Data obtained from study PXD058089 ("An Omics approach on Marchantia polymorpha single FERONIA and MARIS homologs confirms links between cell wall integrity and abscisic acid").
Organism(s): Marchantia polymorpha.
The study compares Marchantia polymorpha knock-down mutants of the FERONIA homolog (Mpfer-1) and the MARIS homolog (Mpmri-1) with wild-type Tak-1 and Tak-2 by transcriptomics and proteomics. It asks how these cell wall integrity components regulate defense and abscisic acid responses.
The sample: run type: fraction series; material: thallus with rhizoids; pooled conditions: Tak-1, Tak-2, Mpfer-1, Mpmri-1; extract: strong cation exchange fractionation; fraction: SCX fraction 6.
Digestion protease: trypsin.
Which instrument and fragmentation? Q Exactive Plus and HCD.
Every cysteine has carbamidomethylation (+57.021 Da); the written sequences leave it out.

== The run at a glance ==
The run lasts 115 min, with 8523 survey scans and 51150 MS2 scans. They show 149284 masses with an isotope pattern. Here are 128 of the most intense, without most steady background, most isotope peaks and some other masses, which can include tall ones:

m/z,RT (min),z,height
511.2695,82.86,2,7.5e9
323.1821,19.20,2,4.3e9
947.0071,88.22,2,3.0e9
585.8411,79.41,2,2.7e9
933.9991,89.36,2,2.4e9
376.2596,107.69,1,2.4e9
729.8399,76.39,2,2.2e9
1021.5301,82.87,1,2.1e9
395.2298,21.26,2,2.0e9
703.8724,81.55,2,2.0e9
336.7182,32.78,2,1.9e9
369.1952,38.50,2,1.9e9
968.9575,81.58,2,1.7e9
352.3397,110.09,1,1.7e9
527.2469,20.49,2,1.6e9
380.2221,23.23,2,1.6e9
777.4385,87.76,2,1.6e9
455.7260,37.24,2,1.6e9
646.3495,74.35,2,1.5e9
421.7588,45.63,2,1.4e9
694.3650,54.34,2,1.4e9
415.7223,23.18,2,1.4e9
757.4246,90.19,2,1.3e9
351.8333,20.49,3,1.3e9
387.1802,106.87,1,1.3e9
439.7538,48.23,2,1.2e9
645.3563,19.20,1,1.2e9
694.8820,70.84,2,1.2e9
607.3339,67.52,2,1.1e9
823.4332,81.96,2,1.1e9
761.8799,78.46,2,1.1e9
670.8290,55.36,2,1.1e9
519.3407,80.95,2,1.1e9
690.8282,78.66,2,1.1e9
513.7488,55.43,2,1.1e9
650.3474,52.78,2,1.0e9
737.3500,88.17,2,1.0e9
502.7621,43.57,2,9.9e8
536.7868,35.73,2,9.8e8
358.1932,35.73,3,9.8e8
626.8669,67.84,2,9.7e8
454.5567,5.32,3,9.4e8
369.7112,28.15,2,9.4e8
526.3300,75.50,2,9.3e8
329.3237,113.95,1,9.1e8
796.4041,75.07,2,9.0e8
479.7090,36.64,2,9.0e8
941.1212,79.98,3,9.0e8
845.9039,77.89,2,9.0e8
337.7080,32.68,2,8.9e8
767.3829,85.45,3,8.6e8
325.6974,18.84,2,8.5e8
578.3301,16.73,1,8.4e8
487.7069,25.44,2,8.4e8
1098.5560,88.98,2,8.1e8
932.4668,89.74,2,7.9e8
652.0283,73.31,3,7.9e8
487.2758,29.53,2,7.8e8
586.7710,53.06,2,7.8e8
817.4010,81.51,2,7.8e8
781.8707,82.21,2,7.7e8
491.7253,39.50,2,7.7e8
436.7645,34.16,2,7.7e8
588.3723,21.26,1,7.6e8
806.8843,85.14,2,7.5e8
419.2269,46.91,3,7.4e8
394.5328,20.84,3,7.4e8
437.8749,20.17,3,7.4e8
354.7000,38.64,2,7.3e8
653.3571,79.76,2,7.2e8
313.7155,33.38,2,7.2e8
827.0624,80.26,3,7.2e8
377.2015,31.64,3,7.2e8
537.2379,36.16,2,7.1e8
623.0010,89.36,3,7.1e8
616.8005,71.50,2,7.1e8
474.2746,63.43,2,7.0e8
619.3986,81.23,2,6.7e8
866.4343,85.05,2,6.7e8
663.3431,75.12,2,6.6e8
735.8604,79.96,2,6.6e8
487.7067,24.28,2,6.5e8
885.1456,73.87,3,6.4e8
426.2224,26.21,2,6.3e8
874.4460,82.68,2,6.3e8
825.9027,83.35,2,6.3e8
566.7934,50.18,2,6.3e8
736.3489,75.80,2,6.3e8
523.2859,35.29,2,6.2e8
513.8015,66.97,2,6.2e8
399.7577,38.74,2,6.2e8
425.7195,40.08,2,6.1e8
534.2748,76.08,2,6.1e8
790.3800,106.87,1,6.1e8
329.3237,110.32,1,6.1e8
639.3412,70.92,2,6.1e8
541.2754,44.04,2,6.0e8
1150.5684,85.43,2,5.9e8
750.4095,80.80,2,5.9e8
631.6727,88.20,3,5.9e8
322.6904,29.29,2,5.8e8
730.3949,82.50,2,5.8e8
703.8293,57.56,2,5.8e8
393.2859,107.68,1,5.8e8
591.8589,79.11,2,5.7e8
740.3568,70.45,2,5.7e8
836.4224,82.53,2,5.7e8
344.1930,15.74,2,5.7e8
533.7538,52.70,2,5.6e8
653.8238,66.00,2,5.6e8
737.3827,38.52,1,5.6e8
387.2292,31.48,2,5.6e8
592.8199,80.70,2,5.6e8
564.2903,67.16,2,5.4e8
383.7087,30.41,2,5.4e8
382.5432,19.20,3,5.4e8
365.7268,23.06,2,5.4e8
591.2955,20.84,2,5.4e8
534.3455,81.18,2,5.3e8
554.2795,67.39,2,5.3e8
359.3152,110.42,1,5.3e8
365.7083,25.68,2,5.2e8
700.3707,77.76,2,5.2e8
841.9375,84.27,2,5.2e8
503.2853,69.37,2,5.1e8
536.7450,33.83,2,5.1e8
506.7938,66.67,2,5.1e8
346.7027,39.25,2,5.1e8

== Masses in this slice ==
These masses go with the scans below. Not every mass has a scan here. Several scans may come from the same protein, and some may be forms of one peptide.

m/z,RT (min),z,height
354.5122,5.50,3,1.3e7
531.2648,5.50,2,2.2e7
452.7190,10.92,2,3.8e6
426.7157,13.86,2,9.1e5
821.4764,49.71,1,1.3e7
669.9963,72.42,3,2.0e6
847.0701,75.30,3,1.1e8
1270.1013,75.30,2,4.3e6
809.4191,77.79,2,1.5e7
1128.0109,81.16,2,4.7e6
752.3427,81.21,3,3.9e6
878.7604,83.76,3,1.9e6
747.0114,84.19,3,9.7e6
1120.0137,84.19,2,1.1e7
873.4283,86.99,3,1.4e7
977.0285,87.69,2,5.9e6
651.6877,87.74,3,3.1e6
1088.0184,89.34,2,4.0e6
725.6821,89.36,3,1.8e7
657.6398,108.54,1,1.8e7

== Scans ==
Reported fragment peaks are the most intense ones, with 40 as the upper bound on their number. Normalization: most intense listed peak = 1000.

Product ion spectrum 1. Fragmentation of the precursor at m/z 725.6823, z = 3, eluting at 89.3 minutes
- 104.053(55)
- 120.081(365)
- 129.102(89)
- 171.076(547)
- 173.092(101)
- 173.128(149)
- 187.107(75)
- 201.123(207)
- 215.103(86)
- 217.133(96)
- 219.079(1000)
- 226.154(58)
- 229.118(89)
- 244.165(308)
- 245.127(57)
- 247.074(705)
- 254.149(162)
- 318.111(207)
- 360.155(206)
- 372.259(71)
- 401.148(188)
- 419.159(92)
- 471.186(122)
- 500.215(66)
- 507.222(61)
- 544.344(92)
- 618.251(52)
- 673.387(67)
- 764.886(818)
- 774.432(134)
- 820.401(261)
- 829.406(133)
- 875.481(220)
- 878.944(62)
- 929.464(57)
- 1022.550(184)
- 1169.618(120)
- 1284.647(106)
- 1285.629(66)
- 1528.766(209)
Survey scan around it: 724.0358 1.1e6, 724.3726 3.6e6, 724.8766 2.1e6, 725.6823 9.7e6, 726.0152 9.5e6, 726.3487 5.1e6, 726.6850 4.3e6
Peak assignments:
244.165 → y2
372.259 → y3
544.344 → y5
673.387 → y6
774.432 → y7
875.481 → y8
1022.550 → y9
1169.618 → y10
1284.647 → y11
1528.766 → y13
764.886 → y13^2
829.406 → y14^2
878.944 → y15^2
929.464 → y16^2
247.074 → b2
318.111 → b3
419.159 → b4
129.102 → y1-H2O
226.154 → y2-H2O
820.401 → y14-H2O^2
401.148 → b4-H2O
500.215 → b5-H2O
219.079 → a2
173.092 → int(AT)
173.128 → int(TV-CO)
201.123 → int(TV)
217.133 → int(PF-CO)
229.118 → int(VE)
245.127 → int(PF)
360.155 → int(PFD)
507.222 → int(PFDF)
104.053 → immonium M
120.081 → immonium F
Likeliest peptide: DMATVEPFDFFTTEATKPK - confident

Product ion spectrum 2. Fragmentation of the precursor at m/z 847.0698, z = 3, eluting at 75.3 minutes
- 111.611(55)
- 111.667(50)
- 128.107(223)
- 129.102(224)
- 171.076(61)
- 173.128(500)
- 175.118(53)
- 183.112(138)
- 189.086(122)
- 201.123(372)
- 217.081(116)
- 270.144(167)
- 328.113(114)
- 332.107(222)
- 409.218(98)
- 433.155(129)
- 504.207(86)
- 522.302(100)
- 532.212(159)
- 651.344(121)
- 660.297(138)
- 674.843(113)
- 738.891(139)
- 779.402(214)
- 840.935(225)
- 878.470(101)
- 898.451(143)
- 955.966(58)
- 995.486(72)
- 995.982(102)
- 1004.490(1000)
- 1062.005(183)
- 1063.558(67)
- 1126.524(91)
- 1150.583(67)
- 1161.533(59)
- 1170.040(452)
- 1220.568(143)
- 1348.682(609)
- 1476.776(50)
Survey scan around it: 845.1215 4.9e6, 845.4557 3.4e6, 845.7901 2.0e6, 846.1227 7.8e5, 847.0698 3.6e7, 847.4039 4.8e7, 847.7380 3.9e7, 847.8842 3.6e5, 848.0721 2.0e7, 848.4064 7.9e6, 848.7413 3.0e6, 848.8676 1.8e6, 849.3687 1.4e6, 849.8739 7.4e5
Peak assignments:
175.118 → y1
409.218 → y3
522.302 → y4
651.344 → y5
779.402 → y6
878.470 → y7
1063.558 → y9
1150.583 → y10
1348.682 → y12
674.843 → y12^2
1476.776 → y13
738.891 → y13^2
840.935 → y15^2
898.451 → y16^2
955.966 → y17^2
1004.490 → y18^2
1062.005 → y19^2
1126.524 → y20^2
1170.040 → y21^2
1220.568 → y22^2
201.123 → b2
995.486 → y18-H2O^2
995.982 → y18-NH3^2
1161.533 → y21-NH3^2
183.112 → b2-H2O
270.144 → b3-H2O
173.128 → a2
171.076 → int(TS-H2O)
189.086 → int(TS)
217.081 → int(SE)
328.113 → int(DPD)
332.107 → int(SED)
433.155 → int(TSED)
660.297 → int(PDDGFK)
Likeliest peptide: VTSEDPDDGFKPTSGQVQELSFR - confident

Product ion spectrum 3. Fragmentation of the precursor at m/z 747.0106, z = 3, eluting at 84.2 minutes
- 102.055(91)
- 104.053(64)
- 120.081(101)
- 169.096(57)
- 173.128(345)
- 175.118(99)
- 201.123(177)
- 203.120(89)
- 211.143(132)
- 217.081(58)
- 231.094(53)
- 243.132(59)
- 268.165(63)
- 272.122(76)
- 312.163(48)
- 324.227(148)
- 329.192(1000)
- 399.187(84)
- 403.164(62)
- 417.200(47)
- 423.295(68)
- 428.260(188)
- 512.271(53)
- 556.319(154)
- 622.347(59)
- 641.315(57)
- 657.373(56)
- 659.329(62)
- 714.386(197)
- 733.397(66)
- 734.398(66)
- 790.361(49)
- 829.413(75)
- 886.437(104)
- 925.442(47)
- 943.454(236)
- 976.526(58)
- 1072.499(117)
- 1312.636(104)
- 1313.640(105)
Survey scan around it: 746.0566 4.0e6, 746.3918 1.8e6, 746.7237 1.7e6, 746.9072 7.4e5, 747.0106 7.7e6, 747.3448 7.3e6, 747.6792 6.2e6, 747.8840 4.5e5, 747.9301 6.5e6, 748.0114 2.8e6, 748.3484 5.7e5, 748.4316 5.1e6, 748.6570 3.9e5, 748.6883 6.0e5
Peak assignments:
175.118 → y1
329.192 → y3
428.260 → y4
556.319 → y5
657.373 → y6
714.386 → y7
829.413 → y8
886.437 → y9
943.454 → y10
1072.499 → y11
201.123 → b2
417.200 → b4
659.329 → b6
790.361 → b7
312.163 → y3-NH3
925.442 → y10-H2O
399.187 → b4-H2O
512.271 → b5-H2O
641.315 → b6-H2O
173.128 → a2
217.081 → int(SE)
243.132 → int(EL)
102.055 → immonium E
104.053 → immonium M
120.081 → immonium F
Likeliest peptide: SLSELEMFTEEGGDGTQVPGR - confident

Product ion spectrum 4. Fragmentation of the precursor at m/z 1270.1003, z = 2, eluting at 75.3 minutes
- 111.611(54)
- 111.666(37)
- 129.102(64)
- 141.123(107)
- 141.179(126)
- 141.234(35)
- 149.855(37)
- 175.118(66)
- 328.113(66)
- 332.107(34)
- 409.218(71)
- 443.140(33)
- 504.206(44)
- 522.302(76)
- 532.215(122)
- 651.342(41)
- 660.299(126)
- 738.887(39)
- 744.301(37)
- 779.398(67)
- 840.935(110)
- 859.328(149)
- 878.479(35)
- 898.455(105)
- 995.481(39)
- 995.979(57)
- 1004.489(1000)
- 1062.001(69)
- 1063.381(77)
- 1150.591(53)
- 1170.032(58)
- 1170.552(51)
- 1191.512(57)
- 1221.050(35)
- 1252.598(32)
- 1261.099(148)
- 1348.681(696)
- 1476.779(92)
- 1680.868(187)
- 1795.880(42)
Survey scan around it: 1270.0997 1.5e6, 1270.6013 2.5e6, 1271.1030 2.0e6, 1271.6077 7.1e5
Same neutral mass as scan 2, in a different charge state and at about the same time. Recurring here: scan 2's y12, y13, y13^2, y15^2, y16^2, y18^2, y19^2 and y21^2.
Peak assignments:
175.118 → y1
409.218 → y3
522.302 → y4
651.342 → y5
779.398 → y6
878.479 → y7
1150.591 → y10
1348.681 → y12
1476.779 → y13
738.887 → y13^2
1680.868 → y15
840.935 → y15^2
1795.880 → y16
898.455 → y16^2
1004.489 → y18^2
1062.001 → y19^2
1170.032 → y21^2
532.215 → b5
744.301 → b7
859.328 → b8
1191.512 → b11
995.481 → y18-H2O^2
995.979 → y18-NH3^2
1261.099 → precursor-H2O^2
328.113 → int(DPD)
332.107 → int(SED)
443.140 → int(DPDD)
660.299 → int(PDDGFK)
Likeliest peptide: VTSEDPDDGFKPTSGQVQELSFR - confident

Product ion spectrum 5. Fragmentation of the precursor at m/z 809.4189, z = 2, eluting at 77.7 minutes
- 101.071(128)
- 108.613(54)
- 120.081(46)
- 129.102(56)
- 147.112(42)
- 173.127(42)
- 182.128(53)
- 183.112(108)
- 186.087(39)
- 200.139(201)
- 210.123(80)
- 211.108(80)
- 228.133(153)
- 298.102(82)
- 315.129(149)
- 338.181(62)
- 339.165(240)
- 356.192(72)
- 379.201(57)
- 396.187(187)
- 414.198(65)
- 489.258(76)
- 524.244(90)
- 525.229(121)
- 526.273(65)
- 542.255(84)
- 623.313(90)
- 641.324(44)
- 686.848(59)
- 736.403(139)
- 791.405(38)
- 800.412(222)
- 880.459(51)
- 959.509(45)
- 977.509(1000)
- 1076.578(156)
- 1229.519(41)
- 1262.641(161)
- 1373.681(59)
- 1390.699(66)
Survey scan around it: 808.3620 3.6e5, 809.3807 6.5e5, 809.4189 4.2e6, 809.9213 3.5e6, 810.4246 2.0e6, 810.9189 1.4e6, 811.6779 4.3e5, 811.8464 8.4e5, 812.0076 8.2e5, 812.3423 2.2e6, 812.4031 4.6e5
Peak assignments:
147.112 → y1
379.201 → y3
526.273 → y4
736.403 → y6
880.459 → y8
977.509 → y9
489.258 → y9^2
1076.578 → y10
1262.641 → y12
1390.699 → y13
228.133 → b2
356.192 → b3
542.255 → b5
641.324 → b6
129.102 → y1-H2O
1373.681 → y13-NH3
686.848 → y13-H2O^2
210.123 → b2-H2O
211.108 → b2-NH3
338.181 → b3-H2O
339.165 → b3-NH3
396.187 → b4-NH3
524.244 → b5-H2O
525.229 → b5-NH3
623.313 → b6-H2O
101.071 → a1
200.139 → a2
800.412 → precursor-H2O^2
186.087 → int(QG)
315.129 → int(QGE)
414.198 → int(VQGE)
120.081 → immonium F
Likeliest peptide: QVQGEVPGSPIFTMK - confident

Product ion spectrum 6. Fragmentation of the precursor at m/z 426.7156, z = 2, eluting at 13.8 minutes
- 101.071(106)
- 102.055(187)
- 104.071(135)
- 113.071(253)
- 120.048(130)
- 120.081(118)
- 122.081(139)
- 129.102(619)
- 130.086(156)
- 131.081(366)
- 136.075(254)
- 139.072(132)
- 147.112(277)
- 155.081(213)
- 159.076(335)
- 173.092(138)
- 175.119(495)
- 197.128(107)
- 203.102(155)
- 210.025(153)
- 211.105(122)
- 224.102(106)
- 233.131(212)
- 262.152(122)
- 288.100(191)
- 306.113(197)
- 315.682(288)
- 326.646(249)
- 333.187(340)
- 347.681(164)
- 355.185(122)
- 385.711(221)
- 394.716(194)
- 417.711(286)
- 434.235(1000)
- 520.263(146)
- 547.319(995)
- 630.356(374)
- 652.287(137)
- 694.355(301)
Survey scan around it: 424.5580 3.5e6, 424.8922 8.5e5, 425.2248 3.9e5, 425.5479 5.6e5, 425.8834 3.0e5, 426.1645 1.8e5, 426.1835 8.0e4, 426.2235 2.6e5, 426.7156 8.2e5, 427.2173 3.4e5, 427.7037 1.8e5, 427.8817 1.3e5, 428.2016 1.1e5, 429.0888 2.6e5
Peak assignments:
175.119 → y1
262.152 → y2
333.187 → y3
434.235 → y4
547.319 → y5
694.355 → y6
347.681 → y6^2
159.076 → b2
306.113 → b3
630.356 → y6-CH4SO
315.682 → y6-CH4SO^2
288.100 → b3-H2O
131.081 → a2
394.716 → precursor-CH4SO^2
417.711 → precursor-H2O^2
155.081 → int(TA-H2O)
173.092 → int(TA)
Likeliest peptide: GTM[Oxidation]LTASR - confident

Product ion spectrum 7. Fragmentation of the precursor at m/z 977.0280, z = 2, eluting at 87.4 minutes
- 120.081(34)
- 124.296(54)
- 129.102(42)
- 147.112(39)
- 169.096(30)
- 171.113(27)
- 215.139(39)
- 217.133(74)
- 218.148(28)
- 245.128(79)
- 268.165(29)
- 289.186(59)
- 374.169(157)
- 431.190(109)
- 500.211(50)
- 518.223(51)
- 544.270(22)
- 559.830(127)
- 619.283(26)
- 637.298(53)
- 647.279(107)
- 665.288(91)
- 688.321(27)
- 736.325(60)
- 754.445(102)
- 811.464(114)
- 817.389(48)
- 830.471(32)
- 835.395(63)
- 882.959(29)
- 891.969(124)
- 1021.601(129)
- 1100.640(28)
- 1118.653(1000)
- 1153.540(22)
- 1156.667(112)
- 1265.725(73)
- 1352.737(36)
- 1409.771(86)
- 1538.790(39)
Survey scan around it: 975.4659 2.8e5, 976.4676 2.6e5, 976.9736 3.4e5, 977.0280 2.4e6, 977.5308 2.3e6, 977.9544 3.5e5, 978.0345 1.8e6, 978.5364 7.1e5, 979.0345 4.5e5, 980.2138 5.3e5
Peak assignments:
147.112 → y1
218.148 → y2
289.186 → y3
754.445 → y8
811.464 → y9
1021.601 → y11
1118.653 → y12
559.830 → y12^2
1265.725 → y13
1352.737 → y14
1409.771 → y15
891.969 → y18^2
171.113 → b2
268.165 → b3
544.270 → b5
688.321 → b7
835.395 → b8
129.102 → y1-H2O
1100.640 → y12-H2O
882.959 → y18-H2O^2
817.389 → b8-H2O
217.133 → int(PF-CO)
245.128 → int(PF)
374.169 → int(PFE)
431.190 → int(PFEG)
518.223 → int(PFEGS)
665.288 → int(PFEGSF)
120.081 → immonium F
Likeliest peptide: AVPFEGSFPPLGPPTAVAAK - confident

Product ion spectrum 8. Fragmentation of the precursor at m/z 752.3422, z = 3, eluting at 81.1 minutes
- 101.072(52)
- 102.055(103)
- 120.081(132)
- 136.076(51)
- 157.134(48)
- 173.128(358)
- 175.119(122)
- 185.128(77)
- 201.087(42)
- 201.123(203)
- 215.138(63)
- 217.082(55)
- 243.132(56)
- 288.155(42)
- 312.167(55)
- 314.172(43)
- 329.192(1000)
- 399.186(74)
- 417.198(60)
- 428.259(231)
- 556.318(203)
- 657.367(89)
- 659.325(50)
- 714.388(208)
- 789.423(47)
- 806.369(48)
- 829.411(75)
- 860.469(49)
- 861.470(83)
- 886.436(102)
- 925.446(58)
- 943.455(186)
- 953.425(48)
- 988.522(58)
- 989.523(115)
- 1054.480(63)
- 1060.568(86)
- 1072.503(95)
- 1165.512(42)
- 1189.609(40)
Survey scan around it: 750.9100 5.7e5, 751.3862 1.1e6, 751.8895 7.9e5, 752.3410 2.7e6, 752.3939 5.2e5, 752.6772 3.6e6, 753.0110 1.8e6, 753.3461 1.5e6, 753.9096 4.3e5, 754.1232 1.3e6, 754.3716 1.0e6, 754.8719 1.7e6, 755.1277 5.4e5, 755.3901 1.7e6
Compared with scan 3, the neutral mass is about 15.99 Da heavier. Shared peaks include scan 3's y4, y5, y6, y7, y8, y9, y10 and y11. Moved by the same mass: scan 3's b7 to 806.369.
Peak assignments:
175.119 → y1
329.192 → y3
428.259 → y4
556.318 → y5
657.367 → y6
714.388 → y7
829.411 → y8
886.436 → y9
943.455 → y10
1072.503 → y11
201.123 → b2
288.155 → b3
417.198 → b4
659.325 → b6
806.369 → b7
953.425 → b8
1054.480 → b9
312.167 → y3-NH3
925.446 → y10-H2O
399.186 → b4-H2O
1165.512 → b10-H2O
173.128 → a2
215.138 → int(EL-CO)
217.082 → int(SE)
243.132 → int(EL)
101.072 → immonium Q
102.055 → immonium E
120.081 → immonium F
Likeliest peptide: SLSELEM[Oxidation]FTEEGGDGTQVPGR - confident

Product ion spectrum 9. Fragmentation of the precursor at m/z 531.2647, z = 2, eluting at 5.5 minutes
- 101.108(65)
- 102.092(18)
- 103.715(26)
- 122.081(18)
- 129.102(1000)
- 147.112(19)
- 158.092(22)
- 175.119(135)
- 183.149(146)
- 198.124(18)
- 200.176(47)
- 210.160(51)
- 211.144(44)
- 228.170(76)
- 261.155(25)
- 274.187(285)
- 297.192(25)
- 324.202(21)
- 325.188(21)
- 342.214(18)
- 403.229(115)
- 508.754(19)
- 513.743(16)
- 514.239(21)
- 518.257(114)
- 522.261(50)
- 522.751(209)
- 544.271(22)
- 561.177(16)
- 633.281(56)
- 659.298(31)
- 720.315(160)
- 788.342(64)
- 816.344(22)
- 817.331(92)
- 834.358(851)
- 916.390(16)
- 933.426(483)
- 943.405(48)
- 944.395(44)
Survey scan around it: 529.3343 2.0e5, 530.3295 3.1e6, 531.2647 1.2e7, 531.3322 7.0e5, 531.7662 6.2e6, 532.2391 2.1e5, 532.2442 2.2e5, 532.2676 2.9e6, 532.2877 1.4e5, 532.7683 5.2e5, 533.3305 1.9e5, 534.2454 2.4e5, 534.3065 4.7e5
Peak assignments:
175.119 → y1
274.187 → y2
403.229 → y3
518.257 → y4
633.281 → y5
720.315 → y6
834.358 → y7
933.426 → y8
228.170 → b2
342.214 → b3
544.271 → b5
659.298 → b6
788.342 → b7
158.092 → y1-NH3
816.344 → y7-H2O
817.331 → y7-NH3
210.160 → b2-H2O
211.144 → b2-NH3
324.202 → b3-H2O
325.188 → b3-NH3
101.108 → a1
200.176 → a2
522.261 → precursor-H2O^2
522.751 → precursor-NH3^2
Likeliest peptide: KVNSDDEVR - confident

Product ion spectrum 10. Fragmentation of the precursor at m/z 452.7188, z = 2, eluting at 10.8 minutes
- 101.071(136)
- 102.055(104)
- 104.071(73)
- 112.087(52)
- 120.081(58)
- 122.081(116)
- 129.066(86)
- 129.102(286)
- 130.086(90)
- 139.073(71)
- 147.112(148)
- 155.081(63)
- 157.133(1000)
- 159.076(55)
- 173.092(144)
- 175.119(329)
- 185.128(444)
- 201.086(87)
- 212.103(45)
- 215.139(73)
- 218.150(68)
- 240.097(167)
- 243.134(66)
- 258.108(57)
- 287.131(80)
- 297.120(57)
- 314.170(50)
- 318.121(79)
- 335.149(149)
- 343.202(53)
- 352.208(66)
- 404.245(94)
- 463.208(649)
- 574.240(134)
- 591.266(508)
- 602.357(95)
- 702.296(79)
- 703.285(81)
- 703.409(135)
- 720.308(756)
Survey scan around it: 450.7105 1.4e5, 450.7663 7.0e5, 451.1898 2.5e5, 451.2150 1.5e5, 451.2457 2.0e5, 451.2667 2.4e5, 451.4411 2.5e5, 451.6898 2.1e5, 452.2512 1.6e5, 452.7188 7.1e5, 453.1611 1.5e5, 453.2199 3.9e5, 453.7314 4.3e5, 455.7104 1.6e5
Peak assignments:
175.119 → y1
335.149 → y2
463.208 → y4
591.266 → y5
720.308 → y6
185.128 → b2
314.170 → b3
318.121 → y2-NH3
574.240 → y5-NH3
702.296 → y6-H2O
703.285 → y6-NH3
157.133 → a2
129.066 → int(GA)
215.139 → int(LE-CO)
240.097 → int(EQ-H2O)
243.134 → int(LE)
258.108 → int(EQ)
101.071 → immonium Q
102.055 → immonium E
112.087 → immonium R-NH3
Likeliest peptide: ALEQGACR - confident

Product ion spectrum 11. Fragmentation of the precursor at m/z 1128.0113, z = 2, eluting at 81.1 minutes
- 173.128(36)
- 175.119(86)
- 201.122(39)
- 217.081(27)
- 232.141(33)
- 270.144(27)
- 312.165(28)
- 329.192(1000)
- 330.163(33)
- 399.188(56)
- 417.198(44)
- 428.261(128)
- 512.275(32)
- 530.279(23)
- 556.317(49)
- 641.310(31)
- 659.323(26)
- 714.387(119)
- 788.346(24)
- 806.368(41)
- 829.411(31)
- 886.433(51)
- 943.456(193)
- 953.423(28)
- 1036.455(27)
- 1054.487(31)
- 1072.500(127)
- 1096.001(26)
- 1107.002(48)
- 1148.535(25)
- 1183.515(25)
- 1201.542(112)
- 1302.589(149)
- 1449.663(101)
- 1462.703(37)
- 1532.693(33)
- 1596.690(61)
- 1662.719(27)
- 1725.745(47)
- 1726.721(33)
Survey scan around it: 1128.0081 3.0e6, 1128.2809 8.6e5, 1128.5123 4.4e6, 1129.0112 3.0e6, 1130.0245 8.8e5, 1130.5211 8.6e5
The same neutral mass as scan 8, at another charge and at about the same time. The peaks in common include scan 8's y3, y4, y5, y7, y8, y9, y10 and y11.
Peak assignments:
175.119 → y1
232.141 → y2
329.192 → y3
428.261 → y4
556.317 → y5
714.387 → y7
829.411 → y8
886.433 → y9
943.456 → y10
1072.500 → y11
1201.542 → y12
1302.589 → y13
1449.663 → y14
1596.690 → y15
1725.745 → y16
201.122 → b2
417.198 → b4
530.279 → b5
659.323 → b6
806.368 → b7
953.423 → b8
1054.487 → b9
1183.515 → b10
312.165 → y3-NH3
1532.693 → y15-CH4SO
270.144 → b3-H2O
399.188 → b4-H2O
512.275 → b5-H2O
641.310 → b6-H2O
788.346 → b7-H2O
1036.455 → b9-H2O
173.128 → a2
1096.001 → precursor-CH4SO^2
217.081 → int(SE)
330.163 → int(LSE)
Likeliest peptide: SLSELEM[Oxidation]FTEEGGDGTQVPGR - confident

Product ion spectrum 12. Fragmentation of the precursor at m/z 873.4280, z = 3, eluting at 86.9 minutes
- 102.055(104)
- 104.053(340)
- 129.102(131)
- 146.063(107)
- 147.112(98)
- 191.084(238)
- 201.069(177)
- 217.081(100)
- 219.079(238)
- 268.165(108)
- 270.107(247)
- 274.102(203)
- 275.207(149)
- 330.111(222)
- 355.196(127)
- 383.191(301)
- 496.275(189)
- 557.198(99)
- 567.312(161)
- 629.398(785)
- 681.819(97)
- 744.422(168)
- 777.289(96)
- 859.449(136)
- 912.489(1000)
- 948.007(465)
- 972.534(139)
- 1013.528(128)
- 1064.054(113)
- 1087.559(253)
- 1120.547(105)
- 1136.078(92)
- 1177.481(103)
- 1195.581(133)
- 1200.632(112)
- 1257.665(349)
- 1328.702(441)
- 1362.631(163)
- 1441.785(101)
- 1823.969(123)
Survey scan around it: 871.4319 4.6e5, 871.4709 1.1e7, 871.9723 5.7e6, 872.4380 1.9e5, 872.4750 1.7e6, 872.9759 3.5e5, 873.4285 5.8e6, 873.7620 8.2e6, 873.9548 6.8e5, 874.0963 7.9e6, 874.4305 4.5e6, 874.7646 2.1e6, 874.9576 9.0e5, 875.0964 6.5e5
Peak assignments:
147.112 → y1
275.207 → y2
629.398 → y6
744.422 → y7
859.449 → y8
972.534 → y9
1087.559 → y10
1257.665 → y12
1328.702 → y13
1441.785 → y14
1823.969 → y18
912.489 → y18^2
948.007 → y19^2
1013.528 → y20^2
1064.054 → y21^2
1136.078 → y23^2
219.079 → b2
1177.481 → b12
129.102 → y1-H2O
201.069 → b2-H2O
330.111 → b3-H2O
777.289 → b8-H2O
191.084 → a2
217.081 → int(SE)
270.107 → int(PGD)
274.102 → int(SEG)
355.196 → int(PSAV)
383.191 → int(PGDL)
496.275 → int(PGDLI)
567.312 → int(PGDLIA)
102.055 → immonium E
104.053 → immonium M
Likeliest peptide: MSEGSTMAPGDLIAGLDLDDPSAVKK - confident

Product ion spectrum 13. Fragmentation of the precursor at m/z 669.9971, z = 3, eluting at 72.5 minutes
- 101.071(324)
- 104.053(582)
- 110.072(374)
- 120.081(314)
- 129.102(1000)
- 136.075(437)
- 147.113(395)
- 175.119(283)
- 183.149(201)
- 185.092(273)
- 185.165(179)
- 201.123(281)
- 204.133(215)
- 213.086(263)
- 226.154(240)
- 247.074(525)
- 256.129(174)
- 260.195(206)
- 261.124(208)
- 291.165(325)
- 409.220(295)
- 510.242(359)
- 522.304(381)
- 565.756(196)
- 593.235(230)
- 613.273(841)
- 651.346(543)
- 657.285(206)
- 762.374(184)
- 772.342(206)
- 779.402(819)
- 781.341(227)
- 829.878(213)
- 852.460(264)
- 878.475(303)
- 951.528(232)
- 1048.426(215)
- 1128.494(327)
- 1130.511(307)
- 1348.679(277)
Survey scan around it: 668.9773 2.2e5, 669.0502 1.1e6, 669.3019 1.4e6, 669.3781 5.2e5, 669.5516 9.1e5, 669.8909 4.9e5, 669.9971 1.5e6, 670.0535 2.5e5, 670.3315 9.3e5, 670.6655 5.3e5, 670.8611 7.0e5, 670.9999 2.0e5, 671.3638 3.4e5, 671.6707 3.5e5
Relative to scan 4, this peptide measures about 531.22 Da lighter. The peaks in common include scan 4's y1, y3, y4, y5, y6, y7 and y12. Shifted by that mass: scan 4's b7 to 213.086 (b2 here).
Peak assignments:
175.119 → y1
409.220 → y3
522.304 → y4
651.346 → y5
779.402 → y6
878.475 → y7
1348.679 → y12
213.086 → b2
1130.511 → b11
565.756 → b11^2
762.374 → y6-NH3
185.092 → a2
101.071 → immonium Q
120.081 → immonium F
Likeliest peptide: PDDGFKPTSGQVQELSFR - fairly confident

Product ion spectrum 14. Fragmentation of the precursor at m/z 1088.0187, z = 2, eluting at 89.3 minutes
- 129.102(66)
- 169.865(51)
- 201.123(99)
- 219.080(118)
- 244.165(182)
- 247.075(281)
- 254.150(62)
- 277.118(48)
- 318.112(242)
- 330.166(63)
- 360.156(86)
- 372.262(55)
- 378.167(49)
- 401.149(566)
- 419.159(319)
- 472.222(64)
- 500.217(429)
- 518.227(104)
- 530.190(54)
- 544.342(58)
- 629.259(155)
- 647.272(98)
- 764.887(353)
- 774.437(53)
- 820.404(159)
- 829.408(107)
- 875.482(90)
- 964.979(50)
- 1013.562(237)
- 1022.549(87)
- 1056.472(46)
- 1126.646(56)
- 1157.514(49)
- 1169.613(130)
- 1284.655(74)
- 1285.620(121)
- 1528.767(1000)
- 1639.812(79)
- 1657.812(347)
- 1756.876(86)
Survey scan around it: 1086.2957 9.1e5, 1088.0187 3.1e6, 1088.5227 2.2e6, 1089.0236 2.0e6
The same neutral mass as scan 1, at another charge and at about the same time. The peaks in common include that scan's y7, y8, y9, y10, y11, y13, y13^2 and y14^2.
Peak assignments:
244.165 → y2
372.262 → y3
544.342 → y5
774.437 → y7
875.482 → y8
1022.549 → y9
1169.613 → y10
1284.655 → y11
1528.767 → y13
764.887 → y13^2
1657.812 → y14
829.408 → y14^2
1756.876 → y15
964.979 → y17^2
247.075 → b2
318.112 → b3
419.159 → b4
518.227 → b5
647.272 → b6
129.102 → y1-H2O
1639.812 → y14-H2O
820.404 → y14-H2O^2
401.149 → b4-H2O
500.217 → b5-H2O
629.259 → b6-H2O
219.080 → a2
201.123 → int(TV)
330.166 → int(TVE)
360.156 → int(PFD)
Likeliest peptide: DMATVEPFDFFTTEATKPK - confident

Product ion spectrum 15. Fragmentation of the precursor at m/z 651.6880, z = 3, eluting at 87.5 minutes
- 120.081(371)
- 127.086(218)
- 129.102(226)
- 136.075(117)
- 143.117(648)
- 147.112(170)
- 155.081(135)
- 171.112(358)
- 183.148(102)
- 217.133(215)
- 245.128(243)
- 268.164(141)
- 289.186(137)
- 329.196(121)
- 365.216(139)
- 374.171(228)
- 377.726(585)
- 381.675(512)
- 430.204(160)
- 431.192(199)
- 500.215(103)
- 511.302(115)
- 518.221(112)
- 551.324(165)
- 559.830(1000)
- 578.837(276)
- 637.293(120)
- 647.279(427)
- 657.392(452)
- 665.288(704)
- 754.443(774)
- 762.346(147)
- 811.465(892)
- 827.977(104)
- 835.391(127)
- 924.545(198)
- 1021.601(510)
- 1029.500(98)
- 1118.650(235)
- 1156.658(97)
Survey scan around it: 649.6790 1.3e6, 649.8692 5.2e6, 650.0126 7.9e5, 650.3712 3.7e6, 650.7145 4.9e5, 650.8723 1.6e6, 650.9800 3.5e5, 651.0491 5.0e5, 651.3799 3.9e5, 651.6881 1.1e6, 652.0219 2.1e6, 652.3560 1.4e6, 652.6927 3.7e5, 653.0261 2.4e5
Same neutral mass as scan 7, at another charge and at about the same time. The peaks in common include that scan's b8, y1, y3, y8, y9, y11, y12 and y12^2.
Peak assignments:
147.112 → y1
289.186 → y3
657.392 → y7
329.196 → y7^2
754.443 → y8
377.726 → y8^2
811.465 → y9
924.545 → y10
1021.601 → y11
511.302 → y11^2
1118.650 → y12
559.830 → y12^2
171.112 → b2
268.164 → b3
835.391 → b8
1029.500 → b10
129.102 → y1-H2O
143.117 → a2
127.086 → int(GP-CO)
155.081 → int(GP)
217.133 → int(PF-CO)
245.128 → int(PF)
365.216 → int(PPLG)
374.171 → int(PFE)
431.192 → int(PFEG)
518.221 → int(PFEGS)
665.288 → int(PFEGSF)
120.081 → immonium F
Likeliest peptide: AVPFEGSFPPLGPPTAVAAK - confident

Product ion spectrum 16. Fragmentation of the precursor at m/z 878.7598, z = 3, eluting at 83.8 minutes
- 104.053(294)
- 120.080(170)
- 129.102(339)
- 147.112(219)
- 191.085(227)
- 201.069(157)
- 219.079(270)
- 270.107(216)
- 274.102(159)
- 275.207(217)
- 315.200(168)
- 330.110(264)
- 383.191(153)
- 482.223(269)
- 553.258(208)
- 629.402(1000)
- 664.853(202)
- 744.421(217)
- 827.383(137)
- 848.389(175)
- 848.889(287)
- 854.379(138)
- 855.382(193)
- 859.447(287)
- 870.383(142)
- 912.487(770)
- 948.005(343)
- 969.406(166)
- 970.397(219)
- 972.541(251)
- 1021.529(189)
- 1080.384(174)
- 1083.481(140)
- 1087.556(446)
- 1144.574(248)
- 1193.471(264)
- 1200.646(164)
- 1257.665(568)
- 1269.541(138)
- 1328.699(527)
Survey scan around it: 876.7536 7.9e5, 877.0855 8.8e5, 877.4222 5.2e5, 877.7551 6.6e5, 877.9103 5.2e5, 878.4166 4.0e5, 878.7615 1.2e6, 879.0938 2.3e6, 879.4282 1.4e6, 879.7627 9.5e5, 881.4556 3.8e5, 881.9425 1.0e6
Relative to scan 12, this peptide measures about 16.00 Da heavier. The peaks in common include scan 12's y7, y8, y9, y10, y12, y13, y18^2 and y19^2. Moved by the same mass, divided by the ion's charge: that scan's b12 to 1193.471, y20^2 to 1021.529.
Peak assignments:
147.112 → y1
275.207 → y2
629.402 → y6
315.200 → y6^2
744.421 → y7
859.447 → y8
972.541 → y9
1087.556 → y10
1200.646 → y11
1257.665 → y12
1328.699 → y13
664.853 → y13^2
912.487 → y18^2
948.005 → y19^2
1021.529 → y20^2
219.079 → b2
1080.384 → b11
1193.471 → b12
129.102 → y1-H2O
201.069 → b2-H2O
330.110 → b3-H2O
191.085 → a2
270.107 → int(PGD)
274.102 → int(SEG)
383.191 → int(PGDL)
104.053 → immonium M
Likeliest peptide: MSEGSTM[Oxidation]APGDLIAGLDLDDPSAVKK - confident

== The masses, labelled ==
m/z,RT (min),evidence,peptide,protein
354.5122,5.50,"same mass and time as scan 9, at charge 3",KVNSDDEVR,Uncharacterized protein (A0A176WL04)
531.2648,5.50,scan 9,KVNSDDEVR,Uncharacterized protein (A0A176WL04)
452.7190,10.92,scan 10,ALEQGACR,Uncharacterized protein (A0A176WL04)
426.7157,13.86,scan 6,GTM[Oxidation]LTASR,Uncharacterized protein (A0A176WL04)
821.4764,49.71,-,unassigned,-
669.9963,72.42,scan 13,PDDGFKPTSGQVQELSFR,Uncharacterized protein (A0A176WL04)
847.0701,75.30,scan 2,VTSEDPDDGFKPTSGQVQELSFR,Uncharacterized protein (A0A176WL04)
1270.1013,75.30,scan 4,VTSEDPDDGFKPTSGQVQELSFR,Uncharacterized protein (A0A176WL04)
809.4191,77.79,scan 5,QVQGEVPGSPIFTMK,Uncharacterized protein (A0A176WL04)
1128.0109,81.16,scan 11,SLSELEM[Oxidation]FTEEGGDGTQVPGR,Uncharacterized protein (A0A176WL04)
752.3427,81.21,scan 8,SLSELEM[Oxidation]FTEEGGDGTQVPGR,Uncharacterized protein (A0A176WL04)
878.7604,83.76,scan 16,MSEGSTM[Oxidation]APGDLIAGLDLDDPSAVKK,Uncharacterized protein (A0A176WL04)
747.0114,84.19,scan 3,SLSELEMFTEEGGDGTQVPGR,Uncharacterized protein (A0A176WL04)
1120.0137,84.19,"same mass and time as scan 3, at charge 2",SLSELEMFTEEGGDGTQVPGR,Uncharacterized protein (A0A176WL04)
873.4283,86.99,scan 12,MSEGSTMAPGDLIAGLDLDDPSAVKK,Uncharacterized protein (A0A176WL04)
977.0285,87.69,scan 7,AVPFEGSFPPLGPPTAVAAK,Uncharacterized protein (A0A176WL04)
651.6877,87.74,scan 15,AVPFEGSFPPLGPPTAVAAK,Uncharacterized protein (A0A176WL04)
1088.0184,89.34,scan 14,DMATVEPFDFFTTEATKPK,Uncharacterized protein (A0A176WL04)
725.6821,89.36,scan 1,DMATVEPFDFFTTEATKPK,Uncharacterized protein (A0A176WL04)
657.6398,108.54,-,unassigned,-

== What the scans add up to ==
- Scans 1, 2, 3, 4, 5, 6, 7, 8, 9, 10, 11, 12, 13, 14, 15 and 16: 10 peptides of Uncharacterized protein (AXG93_399s1250, A0A176WL04). These scans cover residues 235-243, 248-262, 315-322, 406-424, 432-454, 562-569, 725-770 and 1012-1032 of its 2243 residues.